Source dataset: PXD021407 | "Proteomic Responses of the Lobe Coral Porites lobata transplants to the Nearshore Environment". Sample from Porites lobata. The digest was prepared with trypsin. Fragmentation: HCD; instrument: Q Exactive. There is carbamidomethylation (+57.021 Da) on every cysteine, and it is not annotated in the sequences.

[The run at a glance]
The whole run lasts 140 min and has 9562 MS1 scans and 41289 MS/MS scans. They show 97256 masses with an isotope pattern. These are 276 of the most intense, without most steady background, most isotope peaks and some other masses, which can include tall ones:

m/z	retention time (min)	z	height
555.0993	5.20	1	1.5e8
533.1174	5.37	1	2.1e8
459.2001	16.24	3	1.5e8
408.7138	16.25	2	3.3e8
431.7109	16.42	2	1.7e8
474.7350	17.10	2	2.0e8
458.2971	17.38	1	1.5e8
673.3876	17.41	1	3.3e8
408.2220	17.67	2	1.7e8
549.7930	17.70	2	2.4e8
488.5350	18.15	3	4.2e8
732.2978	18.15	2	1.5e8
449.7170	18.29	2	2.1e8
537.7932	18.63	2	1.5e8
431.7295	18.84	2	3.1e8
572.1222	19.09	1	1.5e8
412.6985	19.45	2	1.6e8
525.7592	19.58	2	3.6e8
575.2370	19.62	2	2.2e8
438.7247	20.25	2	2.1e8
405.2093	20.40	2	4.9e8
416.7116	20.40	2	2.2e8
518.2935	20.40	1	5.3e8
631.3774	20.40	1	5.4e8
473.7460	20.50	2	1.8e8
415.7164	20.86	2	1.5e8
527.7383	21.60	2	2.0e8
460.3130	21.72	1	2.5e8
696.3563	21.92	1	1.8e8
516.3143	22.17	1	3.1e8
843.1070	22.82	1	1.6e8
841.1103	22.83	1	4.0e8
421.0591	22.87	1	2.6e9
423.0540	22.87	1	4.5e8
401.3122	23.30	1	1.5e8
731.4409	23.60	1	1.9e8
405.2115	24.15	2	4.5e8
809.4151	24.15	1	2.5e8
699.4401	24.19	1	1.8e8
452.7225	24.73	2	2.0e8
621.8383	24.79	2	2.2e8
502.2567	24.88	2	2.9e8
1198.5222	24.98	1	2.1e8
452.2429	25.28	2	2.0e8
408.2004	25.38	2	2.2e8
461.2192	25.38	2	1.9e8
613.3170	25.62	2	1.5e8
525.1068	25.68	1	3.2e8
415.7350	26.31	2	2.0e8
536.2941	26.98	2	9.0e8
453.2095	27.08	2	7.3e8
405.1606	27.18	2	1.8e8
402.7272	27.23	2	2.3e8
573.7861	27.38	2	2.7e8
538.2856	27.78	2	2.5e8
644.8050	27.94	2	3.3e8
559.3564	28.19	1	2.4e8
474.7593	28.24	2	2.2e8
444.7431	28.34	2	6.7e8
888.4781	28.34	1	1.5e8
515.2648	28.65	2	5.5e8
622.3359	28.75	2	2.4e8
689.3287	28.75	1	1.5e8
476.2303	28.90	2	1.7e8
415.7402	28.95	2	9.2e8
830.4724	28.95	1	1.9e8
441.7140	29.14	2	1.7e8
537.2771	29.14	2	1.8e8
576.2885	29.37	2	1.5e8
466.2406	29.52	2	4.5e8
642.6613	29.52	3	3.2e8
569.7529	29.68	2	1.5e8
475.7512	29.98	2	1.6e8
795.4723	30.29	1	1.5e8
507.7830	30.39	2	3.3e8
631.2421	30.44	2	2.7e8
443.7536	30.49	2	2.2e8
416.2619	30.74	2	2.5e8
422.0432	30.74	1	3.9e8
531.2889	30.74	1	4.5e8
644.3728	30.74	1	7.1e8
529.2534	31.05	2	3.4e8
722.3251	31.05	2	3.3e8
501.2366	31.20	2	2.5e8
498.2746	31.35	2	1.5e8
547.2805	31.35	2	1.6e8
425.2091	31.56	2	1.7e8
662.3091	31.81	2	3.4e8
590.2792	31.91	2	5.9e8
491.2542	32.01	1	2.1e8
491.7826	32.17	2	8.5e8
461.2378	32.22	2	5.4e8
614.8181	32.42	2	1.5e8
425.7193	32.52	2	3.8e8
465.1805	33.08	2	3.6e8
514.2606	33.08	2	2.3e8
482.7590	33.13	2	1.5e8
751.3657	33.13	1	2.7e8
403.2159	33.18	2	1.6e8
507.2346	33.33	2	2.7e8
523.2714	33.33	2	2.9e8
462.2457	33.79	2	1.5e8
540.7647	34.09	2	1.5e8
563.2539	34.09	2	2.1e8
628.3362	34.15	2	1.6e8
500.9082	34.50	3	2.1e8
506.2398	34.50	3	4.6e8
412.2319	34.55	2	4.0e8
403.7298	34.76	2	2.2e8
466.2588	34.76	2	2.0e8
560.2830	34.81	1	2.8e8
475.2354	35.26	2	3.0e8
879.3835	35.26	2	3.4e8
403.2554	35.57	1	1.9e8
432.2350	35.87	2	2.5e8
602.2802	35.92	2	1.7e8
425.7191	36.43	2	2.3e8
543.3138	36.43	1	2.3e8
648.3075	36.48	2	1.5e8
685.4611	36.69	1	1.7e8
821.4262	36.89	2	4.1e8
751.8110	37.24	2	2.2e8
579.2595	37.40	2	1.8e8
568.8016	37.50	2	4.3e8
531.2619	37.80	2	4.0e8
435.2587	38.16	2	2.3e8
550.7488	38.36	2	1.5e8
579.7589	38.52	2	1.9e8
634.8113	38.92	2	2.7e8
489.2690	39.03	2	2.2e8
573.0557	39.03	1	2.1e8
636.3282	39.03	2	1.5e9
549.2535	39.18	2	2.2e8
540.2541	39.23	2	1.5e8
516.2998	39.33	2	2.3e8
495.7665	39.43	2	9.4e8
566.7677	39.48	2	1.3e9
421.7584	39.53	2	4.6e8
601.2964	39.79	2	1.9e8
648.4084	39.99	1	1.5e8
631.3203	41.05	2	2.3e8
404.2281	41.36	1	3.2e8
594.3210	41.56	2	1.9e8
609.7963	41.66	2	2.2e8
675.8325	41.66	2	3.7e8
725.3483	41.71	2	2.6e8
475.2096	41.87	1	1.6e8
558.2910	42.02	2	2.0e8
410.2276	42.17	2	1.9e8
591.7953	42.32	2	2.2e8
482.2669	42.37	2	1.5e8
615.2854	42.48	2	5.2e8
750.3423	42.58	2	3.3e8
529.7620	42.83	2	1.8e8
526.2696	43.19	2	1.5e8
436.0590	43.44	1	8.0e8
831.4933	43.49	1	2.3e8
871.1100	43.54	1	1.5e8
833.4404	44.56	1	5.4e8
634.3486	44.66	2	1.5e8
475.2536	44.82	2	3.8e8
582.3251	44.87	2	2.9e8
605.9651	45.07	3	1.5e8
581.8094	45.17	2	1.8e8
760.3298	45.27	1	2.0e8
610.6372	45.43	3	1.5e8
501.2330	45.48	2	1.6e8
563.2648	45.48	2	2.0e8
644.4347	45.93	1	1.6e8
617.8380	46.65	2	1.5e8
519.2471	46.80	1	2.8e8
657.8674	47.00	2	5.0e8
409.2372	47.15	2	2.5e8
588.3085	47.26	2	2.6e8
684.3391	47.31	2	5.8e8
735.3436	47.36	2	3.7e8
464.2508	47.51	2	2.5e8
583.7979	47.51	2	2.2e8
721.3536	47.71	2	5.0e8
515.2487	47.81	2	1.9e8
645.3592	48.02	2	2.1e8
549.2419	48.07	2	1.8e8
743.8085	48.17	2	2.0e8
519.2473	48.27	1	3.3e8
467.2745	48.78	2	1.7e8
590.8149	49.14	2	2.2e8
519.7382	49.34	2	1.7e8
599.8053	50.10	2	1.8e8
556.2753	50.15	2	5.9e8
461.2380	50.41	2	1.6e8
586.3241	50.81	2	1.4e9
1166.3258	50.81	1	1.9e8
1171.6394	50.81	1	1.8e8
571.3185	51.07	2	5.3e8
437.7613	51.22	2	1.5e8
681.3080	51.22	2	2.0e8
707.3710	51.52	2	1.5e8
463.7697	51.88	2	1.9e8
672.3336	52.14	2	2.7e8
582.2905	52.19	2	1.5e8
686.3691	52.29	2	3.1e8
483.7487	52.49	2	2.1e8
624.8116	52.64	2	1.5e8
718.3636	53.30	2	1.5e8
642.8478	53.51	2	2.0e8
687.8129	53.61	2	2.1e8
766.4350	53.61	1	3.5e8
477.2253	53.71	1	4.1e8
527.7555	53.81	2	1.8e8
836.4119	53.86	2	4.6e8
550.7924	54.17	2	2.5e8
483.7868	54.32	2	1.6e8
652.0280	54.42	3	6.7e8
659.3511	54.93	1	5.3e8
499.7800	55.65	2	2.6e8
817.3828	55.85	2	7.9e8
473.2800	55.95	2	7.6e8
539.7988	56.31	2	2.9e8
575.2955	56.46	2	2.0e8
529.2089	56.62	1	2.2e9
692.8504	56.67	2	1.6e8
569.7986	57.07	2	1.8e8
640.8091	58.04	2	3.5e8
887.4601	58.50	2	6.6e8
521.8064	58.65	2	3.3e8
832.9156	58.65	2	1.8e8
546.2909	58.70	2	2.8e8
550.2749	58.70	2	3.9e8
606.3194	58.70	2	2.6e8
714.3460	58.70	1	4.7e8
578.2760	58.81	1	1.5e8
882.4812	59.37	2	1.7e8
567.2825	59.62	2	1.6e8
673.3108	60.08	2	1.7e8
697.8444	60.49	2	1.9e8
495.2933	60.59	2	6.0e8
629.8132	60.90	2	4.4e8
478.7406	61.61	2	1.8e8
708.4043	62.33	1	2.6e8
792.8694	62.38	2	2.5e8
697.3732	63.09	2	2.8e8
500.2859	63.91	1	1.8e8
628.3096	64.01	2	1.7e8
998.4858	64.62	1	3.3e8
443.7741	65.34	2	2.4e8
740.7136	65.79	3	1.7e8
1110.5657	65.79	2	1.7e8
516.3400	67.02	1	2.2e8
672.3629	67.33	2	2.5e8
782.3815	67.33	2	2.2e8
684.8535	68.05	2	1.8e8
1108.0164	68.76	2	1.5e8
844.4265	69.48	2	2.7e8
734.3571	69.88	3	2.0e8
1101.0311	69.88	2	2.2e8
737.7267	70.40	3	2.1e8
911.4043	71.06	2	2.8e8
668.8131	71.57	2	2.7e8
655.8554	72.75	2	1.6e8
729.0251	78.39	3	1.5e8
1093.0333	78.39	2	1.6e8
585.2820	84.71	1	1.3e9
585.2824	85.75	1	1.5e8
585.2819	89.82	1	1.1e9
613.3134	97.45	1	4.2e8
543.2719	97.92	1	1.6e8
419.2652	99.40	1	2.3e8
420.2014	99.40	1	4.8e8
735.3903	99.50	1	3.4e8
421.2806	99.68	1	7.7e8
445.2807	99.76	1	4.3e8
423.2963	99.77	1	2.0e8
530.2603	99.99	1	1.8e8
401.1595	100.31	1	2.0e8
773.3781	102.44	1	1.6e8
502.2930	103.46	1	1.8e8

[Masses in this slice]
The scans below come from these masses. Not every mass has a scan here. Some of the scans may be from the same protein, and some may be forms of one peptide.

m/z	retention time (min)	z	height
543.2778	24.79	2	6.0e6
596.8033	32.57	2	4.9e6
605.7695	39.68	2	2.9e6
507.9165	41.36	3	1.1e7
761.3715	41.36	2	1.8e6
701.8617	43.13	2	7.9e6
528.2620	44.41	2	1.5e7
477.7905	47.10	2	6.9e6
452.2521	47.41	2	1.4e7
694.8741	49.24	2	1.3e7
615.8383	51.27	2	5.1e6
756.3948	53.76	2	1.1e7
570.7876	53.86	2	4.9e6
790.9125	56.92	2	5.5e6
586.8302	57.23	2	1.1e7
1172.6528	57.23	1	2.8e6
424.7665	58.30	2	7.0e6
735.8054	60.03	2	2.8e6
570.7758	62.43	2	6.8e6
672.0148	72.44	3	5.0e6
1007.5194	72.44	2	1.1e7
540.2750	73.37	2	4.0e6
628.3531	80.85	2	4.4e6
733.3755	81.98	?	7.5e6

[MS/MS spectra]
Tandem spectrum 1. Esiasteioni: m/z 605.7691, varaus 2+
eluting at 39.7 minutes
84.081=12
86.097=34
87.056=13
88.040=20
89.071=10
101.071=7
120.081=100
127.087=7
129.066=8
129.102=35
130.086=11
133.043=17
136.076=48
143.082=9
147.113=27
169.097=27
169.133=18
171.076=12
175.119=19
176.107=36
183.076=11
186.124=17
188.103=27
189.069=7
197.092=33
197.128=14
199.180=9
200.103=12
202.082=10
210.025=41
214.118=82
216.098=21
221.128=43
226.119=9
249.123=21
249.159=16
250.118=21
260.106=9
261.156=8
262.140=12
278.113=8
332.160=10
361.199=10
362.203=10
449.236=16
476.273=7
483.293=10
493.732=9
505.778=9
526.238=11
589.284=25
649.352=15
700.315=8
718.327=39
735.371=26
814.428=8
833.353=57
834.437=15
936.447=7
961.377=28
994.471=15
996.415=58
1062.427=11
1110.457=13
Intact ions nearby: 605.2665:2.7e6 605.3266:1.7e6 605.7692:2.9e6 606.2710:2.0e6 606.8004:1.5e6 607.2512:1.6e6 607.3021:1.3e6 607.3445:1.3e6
Ions assigned:
  175.119 y1
  361.199 y2
  589.284 y4
  718.327 y5
  833.353 y6
  996.415 y7
  1110.457 y8
  214.118 b2
  700.315 y5-H2O
  197.092 b2-NH3
  186.124 a2
  87.056 imm N
  88.040 imm D
  136.076 imm Y
Possible sequences:
1) VNYDENNWR with an M+1 precursor: 0.99
From: Aminopeptidase (PLOB_00050145, A0ABN8Q1J9)

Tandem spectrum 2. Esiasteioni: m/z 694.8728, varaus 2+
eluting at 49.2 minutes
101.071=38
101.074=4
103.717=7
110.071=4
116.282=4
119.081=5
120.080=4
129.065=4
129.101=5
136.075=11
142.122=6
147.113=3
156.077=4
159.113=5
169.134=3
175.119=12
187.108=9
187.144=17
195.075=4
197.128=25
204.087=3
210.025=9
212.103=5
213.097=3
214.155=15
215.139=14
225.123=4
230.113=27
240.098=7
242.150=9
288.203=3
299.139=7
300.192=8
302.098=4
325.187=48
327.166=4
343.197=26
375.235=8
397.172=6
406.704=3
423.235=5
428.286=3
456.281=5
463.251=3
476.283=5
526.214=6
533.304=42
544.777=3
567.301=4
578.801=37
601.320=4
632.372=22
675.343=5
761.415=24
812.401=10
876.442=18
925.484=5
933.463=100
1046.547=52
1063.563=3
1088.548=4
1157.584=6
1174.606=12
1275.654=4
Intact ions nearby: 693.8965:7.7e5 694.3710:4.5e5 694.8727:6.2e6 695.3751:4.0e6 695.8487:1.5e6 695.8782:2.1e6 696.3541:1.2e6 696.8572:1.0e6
Ions assigned:
  175.119 y1
  675.343 y6
  812.401 y7
  406.704 y7²⁺
  925.484 y8
  1088.548 y9
  544.777 y9²⁺
  601.320 y10²⁺
  187.108 b2
  300.192 b3
  463.251 b4
  159.113 a2
  110.071 imm H
  136.075 imm Y
Possible sequences:
1) SVLYLHNLSGER with an M+1 precursor: 0.75
From: Prolyl endopeptidase (PLOB_00024533, A0ABN8RP62), if the peptide is right

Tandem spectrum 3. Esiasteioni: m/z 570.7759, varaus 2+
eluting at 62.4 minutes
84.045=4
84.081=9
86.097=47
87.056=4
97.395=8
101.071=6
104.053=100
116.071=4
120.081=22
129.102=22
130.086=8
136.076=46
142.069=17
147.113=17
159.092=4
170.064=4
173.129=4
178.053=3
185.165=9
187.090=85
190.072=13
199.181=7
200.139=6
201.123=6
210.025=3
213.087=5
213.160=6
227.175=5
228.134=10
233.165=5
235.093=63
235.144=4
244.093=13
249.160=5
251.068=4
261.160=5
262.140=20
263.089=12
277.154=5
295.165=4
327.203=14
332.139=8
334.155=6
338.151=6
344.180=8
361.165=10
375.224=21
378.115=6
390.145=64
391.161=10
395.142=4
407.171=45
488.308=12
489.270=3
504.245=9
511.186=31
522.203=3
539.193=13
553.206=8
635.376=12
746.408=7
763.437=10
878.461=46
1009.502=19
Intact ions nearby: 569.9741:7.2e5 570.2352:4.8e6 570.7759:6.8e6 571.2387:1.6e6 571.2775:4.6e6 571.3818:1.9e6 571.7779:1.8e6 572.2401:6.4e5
Ions assigned:
  147.113 y1
  262.140 y2
  375.224 y3
  488.308 y4
  635.376 y5
  763.437 y6
  878.461 y7
  1009.502 y8
  263.089 b2
  378.115 b3
  129.102 y1-H2O
  130.086 y1-NH3
  746.408 y6-NH3
  235.093 a2
  199.181 int(LL-CO)
  227.175 int(LL)
  233.165 int(FL-CO)
  244.093 int(DQ)
  261.160 int(FL)
  391.161 int(DQF)
  489.270 int(FLLD)
  504.245 int(DQFL)
  522.203 int(MDQF)
  84.045 imm Q-NH3
  84.081 imm K-NH3
  86.097 imm L/I
  101.071 imm Q
  104.053 imm M
  120.081 imm F
Possible sequences:
1) MMDQFLLDK: 0.99
From: Aminopeptidase (PLOB_00050145, A0ABN8Q1J9)

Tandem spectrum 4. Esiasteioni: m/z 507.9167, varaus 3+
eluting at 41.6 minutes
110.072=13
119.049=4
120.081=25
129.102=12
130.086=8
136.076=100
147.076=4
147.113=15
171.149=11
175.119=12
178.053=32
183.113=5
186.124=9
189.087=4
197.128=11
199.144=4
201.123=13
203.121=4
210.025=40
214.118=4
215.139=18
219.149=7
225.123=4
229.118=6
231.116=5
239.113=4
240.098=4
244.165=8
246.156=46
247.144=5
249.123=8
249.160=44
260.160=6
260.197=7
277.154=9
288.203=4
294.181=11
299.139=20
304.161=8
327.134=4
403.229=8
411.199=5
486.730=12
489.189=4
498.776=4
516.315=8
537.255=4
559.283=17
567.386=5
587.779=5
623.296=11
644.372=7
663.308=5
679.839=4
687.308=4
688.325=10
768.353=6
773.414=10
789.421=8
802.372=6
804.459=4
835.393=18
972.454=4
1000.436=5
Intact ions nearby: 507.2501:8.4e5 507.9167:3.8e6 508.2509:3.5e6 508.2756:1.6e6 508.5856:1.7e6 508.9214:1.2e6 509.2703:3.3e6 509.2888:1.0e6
Ions assigned:
  175.119 y1
  246.156 y2
  559.283 y5
  688.325 y6
  835.393 y7
  972.454 y8
  486.730 y8²⁺
  537.255 y9²⁺
  587.779 y10²⁺
  623.296 y11²⁺
  679.839 y12²⁺
  277.154 b2
  249.160 a2
  239.113 int(TH)
  411.199 int(ATTH)
  110.072 imm H
  120.081 imm F
  136.076 imm Y
Possible sequences:
1) YLATTHFEPTDAR: 0.99
From: Aminopeptidase (PLOB_00050145, A0ABN8Q1J9)

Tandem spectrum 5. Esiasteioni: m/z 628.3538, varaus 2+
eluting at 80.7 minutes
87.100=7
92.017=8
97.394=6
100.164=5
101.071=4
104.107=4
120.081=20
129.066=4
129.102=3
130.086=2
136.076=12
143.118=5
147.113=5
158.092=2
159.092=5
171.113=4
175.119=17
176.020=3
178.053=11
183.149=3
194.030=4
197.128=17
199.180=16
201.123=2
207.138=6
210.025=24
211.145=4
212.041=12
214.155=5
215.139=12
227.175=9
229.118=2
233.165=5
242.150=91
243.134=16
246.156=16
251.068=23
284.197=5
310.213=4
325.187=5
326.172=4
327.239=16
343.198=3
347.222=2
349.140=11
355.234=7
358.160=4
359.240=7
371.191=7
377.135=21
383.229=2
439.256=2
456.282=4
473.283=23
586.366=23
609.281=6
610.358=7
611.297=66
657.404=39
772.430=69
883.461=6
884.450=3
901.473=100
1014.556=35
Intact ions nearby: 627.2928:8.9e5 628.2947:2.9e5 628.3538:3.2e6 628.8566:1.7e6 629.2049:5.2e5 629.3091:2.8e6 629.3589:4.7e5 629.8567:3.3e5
Ions assigned:
  175.119 y1
  246.156 y2
  359.240 y3
  473.283 y4
  586.366 y5
  657.404 y6
  772.430 y7
  901.473 y8
  1014.556 y9
  129.066 b2
  242.150 b3
  355.234 b4
  158.092 y1-NH3
  883.461 y8-H2O
  884.450 y8-NH3
  101.071 a2
  214.155 a3
  327.239 a4
  143.118 int(GL-CO)
  171.113 int(GL)
  199.180 int(LL-CO)
  215.139 int(LE-CO)
  227.175 int(LL)
  243.134 int(LE)
  284.197 int(GLL)
  358.160 int(LED)
Possible sequences:
1) AGLLEDALNLAR: 0.99
From: Aminopeptidase (PLOB_00050145, A0ABN8Q1J9)

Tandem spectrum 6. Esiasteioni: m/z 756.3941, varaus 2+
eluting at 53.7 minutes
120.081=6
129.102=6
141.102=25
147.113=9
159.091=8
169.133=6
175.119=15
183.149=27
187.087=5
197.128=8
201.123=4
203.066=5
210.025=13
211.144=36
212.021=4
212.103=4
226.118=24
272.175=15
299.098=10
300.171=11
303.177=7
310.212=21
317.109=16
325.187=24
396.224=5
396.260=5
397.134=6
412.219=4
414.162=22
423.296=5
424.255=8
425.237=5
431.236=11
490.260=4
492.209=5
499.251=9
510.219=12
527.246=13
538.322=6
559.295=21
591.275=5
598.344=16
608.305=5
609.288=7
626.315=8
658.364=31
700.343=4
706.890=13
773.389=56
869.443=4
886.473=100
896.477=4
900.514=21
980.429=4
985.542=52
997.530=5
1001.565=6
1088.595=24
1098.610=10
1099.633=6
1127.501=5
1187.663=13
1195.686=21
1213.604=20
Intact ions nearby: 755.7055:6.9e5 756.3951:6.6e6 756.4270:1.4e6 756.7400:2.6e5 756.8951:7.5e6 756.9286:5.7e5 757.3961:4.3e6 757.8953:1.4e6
Ions assigned:
  175.119 y1
  303.177 y2
  431.236 y3
  559.295 y4
  658.364 y5
  773.389 y6
  886.473 y7
  985.542 y8
  1195.686 y10
  598.344 y10²⁺
  203.066 b2
  317.109 b3
  414.162 b4
  527.246 b5
  626.315 b6
  869.443 y7-NH3
  299.098 b3-H2O
  397.134 b4-NH3
  510.219 b5-NH3
  608.305 b6-H2O
  609.288 b6-NH3
  499.251 a5
  183.149 int(PL-CO)
  211.144 int(PL)
  212.103 int(NP)
  310.212 int(PLV)
  412.219 int(SNPL)
  423.296 int(PLVL)
  538.322 int(PLVLD)
Possible sequences:
1) DSNPLVLDVQQQR: 0.99
From: Aminopeptidase (PLOB_00050145, A0ABN8Q1J9)
Probably co-isolated: VPQVSTPTLVEVSR, 2+, precursor 756.43. Ions: b2 197.128, b3 325.187, b4 424.255, y4 490.260, y8 900.514, y9 1001.565, y10 1088.595, y11 1187.663

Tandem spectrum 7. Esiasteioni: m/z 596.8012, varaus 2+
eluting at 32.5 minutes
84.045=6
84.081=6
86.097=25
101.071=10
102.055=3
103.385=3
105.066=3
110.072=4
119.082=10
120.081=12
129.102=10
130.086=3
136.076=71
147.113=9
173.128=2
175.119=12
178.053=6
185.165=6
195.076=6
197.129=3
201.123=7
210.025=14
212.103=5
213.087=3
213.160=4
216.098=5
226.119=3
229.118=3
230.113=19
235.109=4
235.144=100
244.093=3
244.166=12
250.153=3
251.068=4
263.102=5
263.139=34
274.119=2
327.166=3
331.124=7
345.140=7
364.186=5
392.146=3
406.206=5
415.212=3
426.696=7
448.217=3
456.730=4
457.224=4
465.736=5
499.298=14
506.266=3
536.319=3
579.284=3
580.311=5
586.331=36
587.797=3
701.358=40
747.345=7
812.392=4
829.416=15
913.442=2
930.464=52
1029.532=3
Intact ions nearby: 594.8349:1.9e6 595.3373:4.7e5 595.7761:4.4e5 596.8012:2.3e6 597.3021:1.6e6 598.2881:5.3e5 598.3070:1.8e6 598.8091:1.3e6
Ions assigned:
  175.119 y1
  499.298 y4
  586.331 y5
  701.358 y6
  829.416 y7
  415.212 y7²⁺
  930.464 y8
  465.736 y8²⁺
  1029.532 y9
  263.139 b2
  364.186 b3
  812.392 y7-NH3
  406.206 y7-H2O²⁺
  913.442 y8-NH3
  456.730 y8-H2O²⁺
  457.224 y8-NH3²⁺
  506.266 y9-H2O²⁺
  235.144 a2
  587.797 precursor-H2O²⁺
  173.128 int(VT-CO)
  201.123 int(VT)
  212.103 int(PN)
  216.098 int(QD-CO)
  230.113 int(TQ)
  244.093 int(QD)
  331.124 int(QDS)
  345.140 int(TQD)
  84.045 imm Q-NH3
  86.097 imm L/I
  101.071 imm Q
  136.076 imm Y
Possible sequences:
1) YVTQDSPNLR: 0.99
From: Aminopeptidase (PLOB_00050145, A0ABN8Q1J9)

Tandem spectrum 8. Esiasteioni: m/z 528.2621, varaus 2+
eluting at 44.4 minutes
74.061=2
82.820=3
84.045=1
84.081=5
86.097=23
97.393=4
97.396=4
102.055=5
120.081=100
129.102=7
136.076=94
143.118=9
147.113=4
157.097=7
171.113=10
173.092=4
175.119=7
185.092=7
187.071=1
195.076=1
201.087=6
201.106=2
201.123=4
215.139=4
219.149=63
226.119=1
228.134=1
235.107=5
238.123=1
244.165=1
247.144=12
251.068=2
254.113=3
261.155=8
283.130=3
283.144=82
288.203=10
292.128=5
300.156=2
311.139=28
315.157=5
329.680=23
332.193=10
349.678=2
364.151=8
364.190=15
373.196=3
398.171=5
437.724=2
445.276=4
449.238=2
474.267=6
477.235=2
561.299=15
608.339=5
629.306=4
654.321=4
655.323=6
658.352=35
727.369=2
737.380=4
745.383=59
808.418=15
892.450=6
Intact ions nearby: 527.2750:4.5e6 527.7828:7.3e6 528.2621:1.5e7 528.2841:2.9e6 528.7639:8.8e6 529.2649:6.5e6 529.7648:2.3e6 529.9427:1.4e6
Ions assigned:
  175.119 y1
  288.203 y2
  474.267 y4
  561.299 y5
  658.352 y6
  329.680 y6²⁺
  745.383 y7
  373.196 y7²⁺
  892.450 y8
  311.139 b2
  398.171 b3
  727.369 y7-H2O
  364.190 y7-H2O²⁺
  437.724 y8-H2O²⁺
  283.144 a2
  157.097 int(SP-CO)
  185.092 int(SP)
  187.071 int(GE)
  235.107 int(FS)
  300.156 int(GEL)
  84.045 imm E-H2O
  86.097 imm L/I
  102.055 imm E
  120.081 imm F
  136.076 imm Y
Possible sequences:
1) YFSPSGELR: 0.99
From: Aminopeptidase (PLOB_00050145, A0ABN8Q1J9)

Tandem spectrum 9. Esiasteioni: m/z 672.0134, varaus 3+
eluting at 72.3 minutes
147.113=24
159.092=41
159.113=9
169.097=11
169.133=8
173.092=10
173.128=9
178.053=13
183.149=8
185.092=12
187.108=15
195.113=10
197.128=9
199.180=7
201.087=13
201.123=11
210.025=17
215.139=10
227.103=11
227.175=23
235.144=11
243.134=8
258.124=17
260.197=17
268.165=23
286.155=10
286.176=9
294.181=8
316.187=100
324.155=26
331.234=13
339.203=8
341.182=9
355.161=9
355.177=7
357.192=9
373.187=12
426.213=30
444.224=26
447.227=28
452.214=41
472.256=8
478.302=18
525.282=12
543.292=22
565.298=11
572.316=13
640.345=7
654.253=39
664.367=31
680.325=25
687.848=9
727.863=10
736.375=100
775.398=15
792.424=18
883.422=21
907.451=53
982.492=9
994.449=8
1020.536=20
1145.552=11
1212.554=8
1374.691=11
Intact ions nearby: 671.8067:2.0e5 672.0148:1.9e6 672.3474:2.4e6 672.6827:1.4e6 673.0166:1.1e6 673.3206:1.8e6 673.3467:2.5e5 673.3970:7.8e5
Ions assigned:
  147.113 y1
  260.197 y2
  331.234 y3
  478.302 y4
  664.367 y6
  792.424 y7
  907.451 y8
  1020.536 y9
  1374.691 y12
  687.848 y12²⁺
  736.375 y13²⁺
  187.108 b2
  286.176 b3
  472.256 b4
  543.292 b5
  640.345 b6
  775.398 y7-NH3
  727.863 y13-NH3²⁺
  169.097 b2-H2O
  268.165 b3-H2O
  525.282 b5-H2O
  159.113 a2
  195.113 int(PP)
  227.103 int(PE)
  258.124 int(WA)
  286.155 int(VW)
  324.155 int(PPE)
  355.161 int(PEQ)
  355.177 int(WAP)
  357.192 int(VWA)
  373.187 int(SVW)
  444.224 int(SVWA)
  452.214 int(PPEQ)
  565.298 int(PPEQI)
  680.325 int(PPEQID)
  159.092 imm W
Possible sequences:
1) VSVWAPPEQIDQGEFALK: 0.99
From: Aminopeptidase (PLOB_00050145, A0ABN8Q1J9)

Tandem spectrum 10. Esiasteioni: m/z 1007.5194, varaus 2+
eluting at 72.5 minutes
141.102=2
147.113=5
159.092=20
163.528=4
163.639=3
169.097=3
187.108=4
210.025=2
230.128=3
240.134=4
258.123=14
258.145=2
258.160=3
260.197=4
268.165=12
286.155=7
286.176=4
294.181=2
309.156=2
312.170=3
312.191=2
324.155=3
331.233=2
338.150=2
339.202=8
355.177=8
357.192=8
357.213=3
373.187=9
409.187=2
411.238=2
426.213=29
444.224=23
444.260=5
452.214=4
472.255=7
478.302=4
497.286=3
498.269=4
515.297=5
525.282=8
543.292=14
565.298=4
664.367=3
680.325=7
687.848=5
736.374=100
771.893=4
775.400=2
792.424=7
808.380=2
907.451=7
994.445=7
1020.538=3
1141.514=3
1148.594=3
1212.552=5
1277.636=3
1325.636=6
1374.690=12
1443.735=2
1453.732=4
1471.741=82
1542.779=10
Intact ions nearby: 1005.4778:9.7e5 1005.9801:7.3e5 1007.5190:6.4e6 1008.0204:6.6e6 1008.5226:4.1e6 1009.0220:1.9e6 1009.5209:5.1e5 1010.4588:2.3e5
Same neutral mass as scan 9, in a different charge state and at about the same time. The peaks in common include that scan's y4, y6, y7, y8, y9, y12, y12²⁺ and y13²⁺.
Ions assigned:
  147.113 y1
  260.197 y2
  331.233 y3
  478.302 y4
  664.367 y6
  792.424 y7
  907.451 y8
  1020.538 y9
  1148.594 y10
  1277.636 y11
  1374.690 y12
  687.848 y12²⁺
  1471.741 y13
  736.374 y13²⁺
  1542.779 y14
  771.893 y14²⁺
  187.108 b2
  286.176 b3
  472.255 b4
  543.292 b5
  775.400 y7-NH3
  1453.732 y13-H2O
  169.097 b2-H2O
  268.165 b3-H2O
  525.282 b5-H2O
  444.260 a4
  515.297 a5
  230.128 int(WA-CO)
  258.123 int(WA)
  258.160 int(VW-CO)
  286.155 int(VW)
  324.155 int(PPE)
  355.177 int(WAP)
  357.192 int(VWA)
  373.187 int(SVW)
  444.224 int(SVWA)
  452.214 int(PPEQ)
  565.298 int(PPEQI)
  680.325 int(PPEQID)
  159.092 imm W
Possible sequences:
1) VSVWAPPEQIDQGEFALK: 0.99
From: Aminopeptidase (PLOB_00050145, A0ABN8Q1J9)

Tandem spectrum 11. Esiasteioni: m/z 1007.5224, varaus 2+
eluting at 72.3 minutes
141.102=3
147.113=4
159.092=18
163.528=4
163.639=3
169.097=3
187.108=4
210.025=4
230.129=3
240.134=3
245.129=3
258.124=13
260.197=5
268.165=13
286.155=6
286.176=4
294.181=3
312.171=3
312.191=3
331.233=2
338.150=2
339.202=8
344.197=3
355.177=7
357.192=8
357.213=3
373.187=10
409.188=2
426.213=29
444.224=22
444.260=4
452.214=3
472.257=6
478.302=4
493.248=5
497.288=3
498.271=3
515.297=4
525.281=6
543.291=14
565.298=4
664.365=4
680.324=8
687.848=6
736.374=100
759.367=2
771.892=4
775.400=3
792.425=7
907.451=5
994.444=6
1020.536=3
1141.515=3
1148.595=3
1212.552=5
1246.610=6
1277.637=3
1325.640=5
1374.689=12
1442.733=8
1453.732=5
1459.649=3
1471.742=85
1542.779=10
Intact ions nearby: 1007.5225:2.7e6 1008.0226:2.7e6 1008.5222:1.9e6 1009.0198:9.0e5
Same precursor as scan 10 and at about the same time. Shared peaks include that scan's y10, y11, y12, y12²⁺, y13, y13²⁺, y14 and y14²⁺.
Ions assigned:
  147.113 y1
  260.197 y2
  331.233 y3
  478.302 y4
  664.365 y6
  792.425 y7
  907.451 y8
  1020.536 y9
  1148.595 y10
  1277.637 y11
  1374.689 y12
  687.848 y12²⁺
  1471.742 y13
  736.374 y13²⁺
  1542.779 y14
  771.892 y14²⁺
  187.108 b2
  286.176 b3
  472.257 b4
  543.291 b5
  775.400 y7-NH3
  1453.732 y13-H2O
  169.097 b2-H2O
  268.165 b3-H2O
  525.281 b5-H2O
  444.260 a4
  515.297 a5
  230.129 int(WA-CO)
  258.124 int(WA)
  286.155 int(VW)
  355.177 int(WAP)
  357.192 int(VWA)
  373.187 int(SVW)
  444.224 int(SVWA)
  452.214 int(PPEQ)
  565.298 int(PPEQI)
  680.324 int(PPEQID)
  159.092 imm W
Possible sequences:
1) VSVWAPPEQIDQGEFALK: 0.99
From: Aminopeptidase (PLOB_00050145, A0ABN8Q1J9)

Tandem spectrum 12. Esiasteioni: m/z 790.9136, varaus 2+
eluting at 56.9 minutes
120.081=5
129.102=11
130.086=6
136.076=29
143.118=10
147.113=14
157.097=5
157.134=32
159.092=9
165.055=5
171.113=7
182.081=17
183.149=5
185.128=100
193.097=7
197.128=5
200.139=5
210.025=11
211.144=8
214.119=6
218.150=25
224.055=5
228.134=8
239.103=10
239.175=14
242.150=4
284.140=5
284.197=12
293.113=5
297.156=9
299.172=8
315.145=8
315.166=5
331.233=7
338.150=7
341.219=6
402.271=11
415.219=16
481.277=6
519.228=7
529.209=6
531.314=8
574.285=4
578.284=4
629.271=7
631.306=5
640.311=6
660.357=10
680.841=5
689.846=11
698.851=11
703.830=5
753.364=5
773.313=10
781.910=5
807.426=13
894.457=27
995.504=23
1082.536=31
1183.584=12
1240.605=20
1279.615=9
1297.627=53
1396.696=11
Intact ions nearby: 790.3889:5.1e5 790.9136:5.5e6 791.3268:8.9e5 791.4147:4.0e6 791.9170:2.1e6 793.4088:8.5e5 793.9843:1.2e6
Ions assigned:
  147.113 y1
  218.150 y2
  331.233 y3
  402.271 y4
  531.314 y5
  660.357 y6
  807.426 y7
  894.457 y8
  995.504 y9
  1082.536 y10
  1183.584 y11
  1240.605 y12
  1297.627 y13
  1396.696 y14
  698.851 y14²⁺
  185.128 b2
  284.197 b3
  341.219 b4
  129.102 y1-H2O
  130.086 y1-NH3
  200.139 y2-H2O
  1279.615 y13-H2O
  640.311 y13-H2O²⁺
  689.846 y14-H2O²⁺
  481.277 b6-H2O
  157.134 a2
  781.910 precursor-H2O²⁺
  143.118 int(AV-CO)
  157.097 int(VG)
  171.113 int(AV)
  214.119 int(VGG)
  228.134 int(AVG)
  315.166 int(VGGT)
  120.081 imm F
Possible sequences:
1) LAVGGTSTSFEEAIAK: 0.99
From: Aspartyl aminopeptidase (PLOB_00041090, A0ABN8PBB5)

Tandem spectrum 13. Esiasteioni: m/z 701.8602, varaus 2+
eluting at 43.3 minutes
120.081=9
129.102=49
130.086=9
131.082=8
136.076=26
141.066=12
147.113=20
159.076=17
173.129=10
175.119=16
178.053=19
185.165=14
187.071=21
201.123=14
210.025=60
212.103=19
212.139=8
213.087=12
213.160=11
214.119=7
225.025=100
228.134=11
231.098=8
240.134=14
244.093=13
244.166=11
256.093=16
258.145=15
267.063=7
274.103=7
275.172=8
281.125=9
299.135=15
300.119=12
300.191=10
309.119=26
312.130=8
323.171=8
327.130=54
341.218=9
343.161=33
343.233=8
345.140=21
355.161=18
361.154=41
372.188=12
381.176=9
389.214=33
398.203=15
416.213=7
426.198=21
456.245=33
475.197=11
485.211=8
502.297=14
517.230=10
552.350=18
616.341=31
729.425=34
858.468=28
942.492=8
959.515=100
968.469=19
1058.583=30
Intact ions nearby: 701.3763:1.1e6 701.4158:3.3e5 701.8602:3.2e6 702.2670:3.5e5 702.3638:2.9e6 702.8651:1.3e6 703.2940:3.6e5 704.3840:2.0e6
Ions assigned:
  147.113 y1
  275.172 y2
  389.214 y3
  502.297 y4
  616.341 y5
  729.425 y6
  858.468 y7
  959.515 y8
  1058.583 y9
  187.071 b2
  244.093 b3
  345.140 b4
  129.102 y1-H2O
  130.086 y1-NH3
  258.145 y2-NH3
  372.188 y3-NH3
  942.492 y8-NH3
  327.130 b4-H2O
  426.198 b5-H2O
  159.076 a2
  256.093 int(DGT-H2O)
  274.103 int(DGT)
  341.218 int(LNL)
Possible sequences:
1) ADGTVTELNLNQK: 0.99
From: Prolyl endopeptidase (PLOB_00024533, A0ABN8RP62)

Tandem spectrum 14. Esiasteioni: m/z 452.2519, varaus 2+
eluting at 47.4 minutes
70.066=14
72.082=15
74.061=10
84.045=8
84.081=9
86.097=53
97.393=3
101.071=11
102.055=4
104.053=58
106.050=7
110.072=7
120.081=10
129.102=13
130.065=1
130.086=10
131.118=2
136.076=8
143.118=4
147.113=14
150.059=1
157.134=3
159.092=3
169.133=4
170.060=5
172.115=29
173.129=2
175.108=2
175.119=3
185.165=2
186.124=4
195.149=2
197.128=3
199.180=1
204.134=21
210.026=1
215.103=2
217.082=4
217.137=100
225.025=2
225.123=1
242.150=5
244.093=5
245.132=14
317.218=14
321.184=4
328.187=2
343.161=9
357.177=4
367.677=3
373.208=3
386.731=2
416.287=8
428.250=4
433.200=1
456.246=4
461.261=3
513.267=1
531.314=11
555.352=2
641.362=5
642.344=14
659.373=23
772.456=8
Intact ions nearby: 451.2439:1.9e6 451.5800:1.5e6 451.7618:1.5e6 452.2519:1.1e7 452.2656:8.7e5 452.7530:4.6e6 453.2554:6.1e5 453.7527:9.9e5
Ions assigned:
  147.113 y1
  204.134 y2
  317.218 y3
  416.287 y4
  531.314 y5
  659.373 y6
  772.456 y7
  386.731 y7²⁺
  245.132 b2
  129.102 y1-H2O
  130.086 y1-NH3
  186.124 y2-H2O
  641.362 y6-H2O
  642.344 y6-NH3
  321.184 y6-H2O²⁺
  217.137 a2
  215.103 int(DV)
  242.150 int(LQ)
  244.093 int(QD)
  328.187 int(DVL)
  343.161 int(QDV)
  357.177 int(LQD)
  456.246 int(LQDV)
  72.082 imm V
  84.045 imm Q-NH3
  84.081 imm K-NH3
  86.097 imm L/I
  101.071 imm Q
  104.053 imm M
Possible sequences:
1) MLQDVLGK: 0.99
From: Aminopeptidase (PLOB_00050145, A0ABN8Q1J9)

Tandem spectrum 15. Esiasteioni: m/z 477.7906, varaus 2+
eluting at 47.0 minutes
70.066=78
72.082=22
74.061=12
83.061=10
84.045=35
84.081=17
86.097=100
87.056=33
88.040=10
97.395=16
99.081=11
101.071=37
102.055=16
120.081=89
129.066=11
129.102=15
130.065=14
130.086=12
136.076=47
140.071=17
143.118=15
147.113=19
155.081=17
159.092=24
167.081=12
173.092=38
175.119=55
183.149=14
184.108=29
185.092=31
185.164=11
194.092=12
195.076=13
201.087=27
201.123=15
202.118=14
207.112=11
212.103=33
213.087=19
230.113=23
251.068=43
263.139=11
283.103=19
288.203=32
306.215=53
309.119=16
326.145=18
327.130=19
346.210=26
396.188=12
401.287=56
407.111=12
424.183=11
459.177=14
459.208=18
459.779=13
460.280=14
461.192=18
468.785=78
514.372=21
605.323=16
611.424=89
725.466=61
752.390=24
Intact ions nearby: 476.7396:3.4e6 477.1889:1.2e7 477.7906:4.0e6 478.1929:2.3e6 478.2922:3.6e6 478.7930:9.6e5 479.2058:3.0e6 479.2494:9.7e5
Ions assigned:
  175.119 y1
  288.203 y2
  401.287 y3
  514.372 y4
  611.424 y5
  306.215 y5²⁺
  725.466 y6
  230.113 b2
  212.103 b2-H2O
  213.087 b2-NH3
  326.145 b3-H2O
  327.130 b3-NH3
  424.183 b4-NH3
  101.071 a1
  202.118 a2
  468.785 precursor-H2O²⁺
  70.066 imm P
  74.061 imm T
  84.045 imm Q-NH3
  86.097 imm L/I
  87.056 imm N
Possible sequences:
1) QTNPLLIR: 0.99
From: Prolyl endopeptidase (PLOB_00024533, A0ABN8RP62)

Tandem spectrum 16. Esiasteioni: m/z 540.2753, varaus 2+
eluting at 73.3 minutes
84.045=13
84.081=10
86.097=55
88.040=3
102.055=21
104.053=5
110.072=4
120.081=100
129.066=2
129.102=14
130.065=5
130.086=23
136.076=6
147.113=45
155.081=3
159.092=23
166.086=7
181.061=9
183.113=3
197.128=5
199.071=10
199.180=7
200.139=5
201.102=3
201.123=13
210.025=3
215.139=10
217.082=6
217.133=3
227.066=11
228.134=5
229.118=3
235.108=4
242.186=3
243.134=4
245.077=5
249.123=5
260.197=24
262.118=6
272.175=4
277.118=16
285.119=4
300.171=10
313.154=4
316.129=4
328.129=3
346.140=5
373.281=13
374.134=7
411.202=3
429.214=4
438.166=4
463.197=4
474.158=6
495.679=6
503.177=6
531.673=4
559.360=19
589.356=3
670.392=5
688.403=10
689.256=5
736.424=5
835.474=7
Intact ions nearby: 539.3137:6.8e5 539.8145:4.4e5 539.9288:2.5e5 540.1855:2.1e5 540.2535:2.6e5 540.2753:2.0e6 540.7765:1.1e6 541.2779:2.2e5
Ions assigned:
  147.113 y1
  260.197 y2
  373.281 y3
  559.360 y4
  688.403 y5
  835.474 y6
  245.077 b2
  129.102 y1-H2O
  130.086 y1-NH3
  242.186 y2-H2O
  670.392 y5-H2O
  227.066 b2-H2O
  374.134 b3-H2O
  503.177 b4-H2O
  689.256 b5-H2O
  102.055 a1
  217.082 a2
  249.123 int(FE-CO)
  272.175 int(WL-CO)
  277.118 int(FE)
  300.171 int(WL)
  316.129 int(EW)
  411.202 int(EWL-H2O)
  429.214 int(EWL)
  463.197 int(FEW)
  84.045 imm E-H2O
  84.081 imm K-NH3
  86.097 imm L/I
  88.040 imm D
  120.081 imm F
  159.092 imm W
Possible sequences:
1) EDFEWLIK: 0.99
From: Prolyl endopeptidase (PLOB_00024533, A0ABN8RP62)

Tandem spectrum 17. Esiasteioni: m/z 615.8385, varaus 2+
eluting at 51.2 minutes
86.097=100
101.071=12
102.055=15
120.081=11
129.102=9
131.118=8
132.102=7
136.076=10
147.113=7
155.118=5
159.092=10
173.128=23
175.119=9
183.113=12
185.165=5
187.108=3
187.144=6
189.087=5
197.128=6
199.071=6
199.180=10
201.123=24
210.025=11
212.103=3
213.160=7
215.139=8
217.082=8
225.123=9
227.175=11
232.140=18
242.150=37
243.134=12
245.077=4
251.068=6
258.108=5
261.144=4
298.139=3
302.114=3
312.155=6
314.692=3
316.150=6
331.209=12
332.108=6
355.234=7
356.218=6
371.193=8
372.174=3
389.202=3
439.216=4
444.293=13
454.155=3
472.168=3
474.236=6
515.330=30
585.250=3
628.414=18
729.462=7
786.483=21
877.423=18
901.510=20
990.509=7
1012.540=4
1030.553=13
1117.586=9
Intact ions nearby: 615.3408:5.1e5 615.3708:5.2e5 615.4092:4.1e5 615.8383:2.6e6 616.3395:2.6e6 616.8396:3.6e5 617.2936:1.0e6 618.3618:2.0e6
Ions assigned:
  175.119 y1
  232.140 y2
  331.209 y3
  444.293 y4
  515.330 y5
  628.414 y6
  729.462 y7
  786.483 y8
  901.510 y9
  1030.553 y10
  1117.586 y11
  201.123 b2
  1012.540 y10-H2O
  183.113 b2-H2O
  312.155 b3-H2O
  585.250 b6-H2O
  173.128 a2
  185.165 int(LV-CO)
  187.144 int(TI-CO)
  189.087 int(SE-CO)
  197.128 int(TI-H2O)
  199.071 int(SE-H2O)
  213.160 int(LV)
  215.139 int(TI)
  217.082 int(SE)
  245.077 int(ED)
  332.108 int(SED)
  86.097 imm L/I
  102.055 imm E
Possible sequences:
1) LSEDGTIALVGR: 0.99
From: Prolyl endopeptidase (PLOB_00024533, A0ABN8RP62)

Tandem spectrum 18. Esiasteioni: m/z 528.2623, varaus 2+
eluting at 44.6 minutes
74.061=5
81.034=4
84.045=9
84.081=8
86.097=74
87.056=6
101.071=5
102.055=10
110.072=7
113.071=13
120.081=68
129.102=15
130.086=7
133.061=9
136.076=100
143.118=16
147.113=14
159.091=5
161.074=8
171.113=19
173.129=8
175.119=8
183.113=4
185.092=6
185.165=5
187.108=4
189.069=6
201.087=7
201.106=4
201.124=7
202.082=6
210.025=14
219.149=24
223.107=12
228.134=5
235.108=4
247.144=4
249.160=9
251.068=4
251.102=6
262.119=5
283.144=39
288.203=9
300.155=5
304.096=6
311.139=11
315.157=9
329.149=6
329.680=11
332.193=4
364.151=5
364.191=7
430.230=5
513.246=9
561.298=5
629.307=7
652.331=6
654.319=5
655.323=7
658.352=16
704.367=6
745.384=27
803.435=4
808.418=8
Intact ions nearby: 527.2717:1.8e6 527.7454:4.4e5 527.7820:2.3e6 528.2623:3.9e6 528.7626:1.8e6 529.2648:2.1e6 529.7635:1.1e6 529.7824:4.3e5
Same precursor as scan 8 and at about the same time. Recurring here: that scan's b2, y1, y2, y5, y6, y6²⁺ and y7.
Ions assigned:
  175.119 y1
  288.203 y2
  561.298 y5
  658.352 y6
  329.680 y6²⁺
  745.384 y7
  311.139 b2
  364.191 y7-H2O²⁺
  283.144 a2
  185.092 int(SP)
  235.108 int(FS)
  300.155 int(GEL)
  84.045 imm E-H2O
  86.097 imm L/I
  102.055 imm E
  120.081 imm F
  136.076 imm Y
Possible sequences:
1) YFSPSGELR: 0.98
From: Aminopeptidase (PLOB_00050145, A0ABN8Q1J9)

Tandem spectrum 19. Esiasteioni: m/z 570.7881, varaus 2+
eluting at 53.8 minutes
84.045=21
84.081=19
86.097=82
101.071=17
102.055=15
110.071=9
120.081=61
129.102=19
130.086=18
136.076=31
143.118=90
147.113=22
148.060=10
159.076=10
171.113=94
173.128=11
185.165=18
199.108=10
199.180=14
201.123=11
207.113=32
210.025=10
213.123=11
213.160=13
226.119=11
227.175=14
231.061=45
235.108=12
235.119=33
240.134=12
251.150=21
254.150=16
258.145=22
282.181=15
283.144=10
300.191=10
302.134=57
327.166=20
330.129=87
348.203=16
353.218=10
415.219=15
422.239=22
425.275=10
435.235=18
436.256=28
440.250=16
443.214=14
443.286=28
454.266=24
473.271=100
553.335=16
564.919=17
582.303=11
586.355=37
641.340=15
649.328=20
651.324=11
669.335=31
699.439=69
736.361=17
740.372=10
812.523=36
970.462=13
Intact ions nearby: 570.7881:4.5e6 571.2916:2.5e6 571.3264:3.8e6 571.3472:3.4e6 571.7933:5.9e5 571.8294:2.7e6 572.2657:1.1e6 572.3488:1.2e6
Ions assigned:
  148.060 y1
  302.134 y3
  415.219 y4
  649.328 y6
  736.361 y7
  970.462 y9
  171.113 b2
  258.145 b3
  240.134 b3-H2O
  143.118 a2
  348.203 int(PHL)
  435.235 int(SPHL)
  84.045 imm E-H2O
  86.097 imm L/I
  102.055 imm E
  110.071 imm H
  120.081 imm F
Possible sequences:
1) VASFSPHLPGE: 0.99
From: Aminopeptidase (PLOB_00050145, A0ABN8Q1J9)

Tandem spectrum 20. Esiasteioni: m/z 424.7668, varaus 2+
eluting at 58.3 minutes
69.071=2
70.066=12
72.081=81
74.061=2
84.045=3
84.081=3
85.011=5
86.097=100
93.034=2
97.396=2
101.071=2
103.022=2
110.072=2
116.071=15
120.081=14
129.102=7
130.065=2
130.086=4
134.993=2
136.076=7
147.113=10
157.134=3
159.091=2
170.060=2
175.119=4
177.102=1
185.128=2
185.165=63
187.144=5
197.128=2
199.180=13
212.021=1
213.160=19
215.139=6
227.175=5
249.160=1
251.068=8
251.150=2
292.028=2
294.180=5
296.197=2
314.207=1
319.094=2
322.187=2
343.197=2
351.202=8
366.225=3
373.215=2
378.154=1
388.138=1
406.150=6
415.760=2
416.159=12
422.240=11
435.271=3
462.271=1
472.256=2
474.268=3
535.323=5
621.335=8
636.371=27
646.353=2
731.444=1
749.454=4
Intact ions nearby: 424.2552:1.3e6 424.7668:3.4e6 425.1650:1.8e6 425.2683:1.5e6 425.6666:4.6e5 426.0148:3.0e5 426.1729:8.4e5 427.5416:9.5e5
Ions assigned:
  147.113 y1
  294.180 y2
  351.202 y3
  422.240 y4
  535.323 y5
  636.371 y6
  749.454 y7
  213.160 b2
  314.207 b3
  129.102 y1-H2O
  130.086 y1-NH3
  731.444 y7-H2O
  366.225 y7-H2O²⁺
  296.197 b3-H2O
  185.165 a2
  415.760 precursor-H2O²⁺
  157.134 int(LA-CO)
  185.128 int(LA)
  187.144 int(LT-CO)
  197.128 int(LT-H2O)
  215.139 int(LT)
  343.197 int(TLAG)
  72.081 imm V
  74.061 imm T
  84.081 imm K-NH3
  86.097 imm L/I
  120.081 imm F
Possible sequences:
1) VLTLAGFK: 0.99
From: Aspartyl aminopeptidase (PLOB_00041090, A0ABN8PBB5)

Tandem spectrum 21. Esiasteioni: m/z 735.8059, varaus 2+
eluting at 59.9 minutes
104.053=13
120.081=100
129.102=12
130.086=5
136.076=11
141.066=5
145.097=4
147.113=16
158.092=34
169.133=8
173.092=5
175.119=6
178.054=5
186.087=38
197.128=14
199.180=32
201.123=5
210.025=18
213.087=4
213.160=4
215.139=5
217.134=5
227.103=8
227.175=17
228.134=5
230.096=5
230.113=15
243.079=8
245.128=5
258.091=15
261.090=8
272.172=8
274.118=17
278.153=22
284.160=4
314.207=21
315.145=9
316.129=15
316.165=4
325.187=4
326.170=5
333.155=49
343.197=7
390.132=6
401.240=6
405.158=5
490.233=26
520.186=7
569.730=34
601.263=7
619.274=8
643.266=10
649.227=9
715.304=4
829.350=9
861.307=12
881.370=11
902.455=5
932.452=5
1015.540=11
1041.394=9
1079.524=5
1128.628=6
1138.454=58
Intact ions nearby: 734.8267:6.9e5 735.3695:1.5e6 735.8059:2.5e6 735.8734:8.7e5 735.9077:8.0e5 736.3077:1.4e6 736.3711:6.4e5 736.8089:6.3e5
Ions assigned:
  147.113 y1
  278.153 y2
  490.233 y4
  619.274 y5
  881.370 y7
  1041.394 y8
  1138.454 y9
  569.730 y9²⁺
  643.266 y10²⁺
  186.087 b2
  333.155 b3
  129.102 y1-H2O
  130.086 y1-NH3
  601.263 y5-H2O
  315.145 b3-H2O
  316.129 b3-NH3
  158.092 a2
  213.087 int(PD)
  217.134 int(FP-CO)
  227.103 int(EP)
  230.096 int(PC-CO)
  245.128 int(FP)
  258.091 int(PC)
  316.165 int(AFP)
  405.158 int(FPC)
  520.186 int(PCFD)
  649.227 int(PCFDE)
  104.053 imm M
  120.081 imm F
Possible sequences:
1) NAFPCFDEPDMK: 0.99
From: Aminopeptidase (PLOB_00050145, A0ABN8Q1J9)

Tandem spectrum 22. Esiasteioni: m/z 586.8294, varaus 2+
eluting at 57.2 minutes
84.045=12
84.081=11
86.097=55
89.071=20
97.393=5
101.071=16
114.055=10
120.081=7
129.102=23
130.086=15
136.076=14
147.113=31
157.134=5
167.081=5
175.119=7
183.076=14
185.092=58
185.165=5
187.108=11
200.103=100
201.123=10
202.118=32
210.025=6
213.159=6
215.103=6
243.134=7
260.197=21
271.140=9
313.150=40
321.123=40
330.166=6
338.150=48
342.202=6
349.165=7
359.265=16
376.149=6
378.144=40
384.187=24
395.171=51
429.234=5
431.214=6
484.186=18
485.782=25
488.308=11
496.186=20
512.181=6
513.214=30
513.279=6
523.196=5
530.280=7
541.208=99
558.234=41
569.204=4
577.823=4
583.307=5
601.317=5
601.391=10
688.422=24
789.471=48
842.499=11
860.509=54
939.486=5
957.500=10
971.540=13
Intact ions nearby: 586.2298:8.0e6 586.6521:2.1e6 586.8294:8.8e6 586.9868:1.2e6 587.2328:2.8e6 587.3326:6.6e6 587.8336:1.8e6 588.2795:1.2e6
Ions assigned:
  147.113 y1
  260.197 y2
  359.265 y3
  488.308 y4
  601.391 y5
  688.422 y6
  789.471 y7
  860.509 y8
  114.055 b1
  185.092 b2
  313.150 b3
  384.187 b4
  129.102 y1-H2O
  130.086 y1-NH3
  842.499 y8-H2O
  971.540 y9-NH3
  485.782 y9-H2O²⁺
  167.081 b2-H2O
  577.823 precursor-H2O²⁺
  271.140 int(AQA)
  330.166 int(SLE)
  342.202 int(LEV)
  429.234 int(SLEV)
  431.214 int(TSLE)
  84.045 imm E-H2O
  84.081 imm K-NH3
  86.097 imm L/I
  101.071 imm Q
Possible sequences:
1) [+42.0106]-AAQATSLEVIK: 0.99
From: Aspartyl aminopeptidase (PLOB_00041090, A0ABN8PBB5)

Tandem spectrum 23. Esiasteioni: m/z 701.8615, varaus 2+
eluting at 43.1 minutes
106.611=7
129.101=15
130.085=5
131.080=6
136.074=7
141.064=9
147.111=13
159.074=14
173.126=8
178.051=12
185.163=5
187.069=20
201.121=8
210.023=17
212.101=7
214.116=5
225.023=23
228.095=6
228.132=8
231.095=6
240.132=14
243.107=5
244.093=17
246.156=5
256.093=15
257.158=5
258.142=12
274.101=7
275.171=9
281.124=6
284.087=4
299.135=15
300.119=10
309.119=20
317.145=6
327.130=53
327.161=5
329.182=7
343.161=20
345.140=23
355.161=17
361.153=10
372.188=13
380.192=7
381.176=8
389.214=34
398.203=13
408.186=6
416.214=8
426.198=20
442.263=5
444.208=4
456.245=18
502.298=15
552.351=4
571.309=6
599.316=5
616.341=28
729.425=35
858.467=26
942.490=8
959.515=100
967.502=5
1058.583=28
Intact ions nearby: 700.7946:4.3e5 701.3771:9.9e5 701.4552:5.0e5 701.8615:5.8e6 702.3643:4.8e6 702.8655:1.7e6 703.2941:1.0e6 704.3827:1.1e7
The same precursor as scan 13 and at about the same time. The peaks in common include scan 13's y2, y3, y4, y5, y6, y7, y8 and y9.
Ions assigned:
  147.111 y1
  275.171 y2
  389.214 y3
  502.298 y4
  616.341 y5
  729.425 y6
  858.467 y7
  959.515 y8
  1058.583 y9
  187.069 b2
  244.093 b3
  345.140 b4
  444.208 b5
  129.101 y1-H2O
  130.085 y1-NH3
  257.158 y2-H2O
  258.142 y2-NH3
  372.188 y3-NH3
  599.316 y5-NH3
  942.490 y8-NH3
  571.309 y10-H2O²⁺
  327.130 b4-H2O
  426.198 b5-H2O
  159.074 a2
  317.145 a4
  416.214 a5
  173.126 int(TV-CO)
  201.121 int(TV)
  228.132 int(LN)
  231.095 int(TE)
  243.107 int(NQ)
  256.093 int(DGT-H2O)
  274.101 int(DGT)
Possible sequences:
1) ADGTVTELNLNQK: 0.99
From: Prolyl endopeptidase (PLOB_00024533, A0ABN8RP62)

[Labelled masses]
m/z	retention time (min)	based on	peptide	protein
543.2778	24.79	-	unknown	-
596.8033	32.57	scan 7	YVTQDSPNLR	Aminopeptidase (A0ABN8Q1J9)
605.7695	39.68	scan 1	VNYDENNWR with an M+1 precursor	Aminopeptidase (A0ABN8Q1J9)
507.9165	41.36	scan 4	YLATTHFEPTDAR	Aminopeptidase (A0ABN8Q1J9)
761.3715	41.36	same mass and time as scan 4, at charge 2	YLATTHFEPTDAR	Aminopeptidase (A0ABN8Q1J9)
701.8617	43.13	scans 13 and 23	ADGTVTELNLNQK	Prolyl endopeptidase (A0ABN8RP62)
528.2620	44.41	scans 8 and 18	YFSPSGELR	Aminopeptidase (A0ABN8Q1J9)
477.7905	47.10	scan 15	QTNPLLIR	Prolyl endopeptidase (A0ABN8RP62)
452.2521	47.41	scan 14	MLQDVLGK	Aminopeptidase (A0ABN8Q1J9)
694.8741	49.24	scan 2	SVLYLHNLSGER with an M+1 precursor (uncertain)	Prolyl endopeptidase (A0ABN8RP62), if the peptide is right
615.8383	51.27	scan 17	LSEDGTIALVGR	Prolyl endopeptidase (A0ABN8RP62)
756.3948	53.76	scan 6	DSNPLVLDVQQQR	Aminopeptidase (A0ABN8Q1J9)
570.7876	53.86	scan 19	VASFSPHLPGE	Aminopeptidase (A0ABN8Q1J9)
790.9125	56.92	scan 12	LAVGGTSTSFEEAIAK	Aspartyl aminopeptidase (A0ABN8PBB5)
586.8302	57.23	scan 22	[+42.0106]-AAQATSLEVIK	Aspartyl aminopeptidase (A0ABN8PBB5)
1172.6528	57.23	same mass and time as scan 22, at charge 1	[+42.0106]-AAQATSLEVIK	Aspartyl aminopeptidase (A0ABN8PBB5)
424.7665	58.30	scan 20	VLTLAGFK	Aspartyl aminopeptidase (A0ABN8PBB5)
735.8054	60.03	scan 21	NAFPCFDEPDMK	Aminopeptidase (A0ABN8Q1J9)
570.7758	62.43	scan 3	MMDQFLLDK	Aminopeptidase (A0ABN8Q1J9)
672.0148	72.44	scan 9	VSVWAPPEQIDQGEFALK	Aminopeptidase (A0ABN8Q1J9)
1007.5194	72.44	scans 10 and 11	VSVWAPPEQIDQGEFALK	Aminopeptidase (A0ABN8Q1J9)
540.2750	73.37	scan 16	EDFEWLIK	Prolyl endopeptidase (A0ABN8RP62)
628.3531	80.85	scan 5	AGLLEDALNLAR	Aminopeptidase (A0ABN8Q1J9)
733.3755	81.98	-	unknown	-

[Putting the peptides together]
- Scans 1, 3, 4, 5, 6, 7, 8, 9, 10, 11, 14, 18, 19 and 21: 11 peptides of Aminopeptidase (PLOB_00050145, A0ABN8Q1J9). These scans cover residues 183-193, 231-264, 333-350, 462-470, 514-521, 590-602, 624-633, 669-677 and 696-707 of its 1043 residues.
- Scans 12, 20 and 22: 3 peptides of Aspartyl aminopeptidase (PLOB_00041090, A0ABN8PBB5). These scans cover residues 2-12, 38-45 and 337-352 of its 490 residues.
- Scans 13, 15, 16, 17 and 23: 4 peptides of Prolyl endopeptidase (PLOB_00024533, A0ABN8RP62). These scans cover residues 126-137, 203-215, 611-618 and 670-677 of its 721 residues. Scan 2 may belong here too.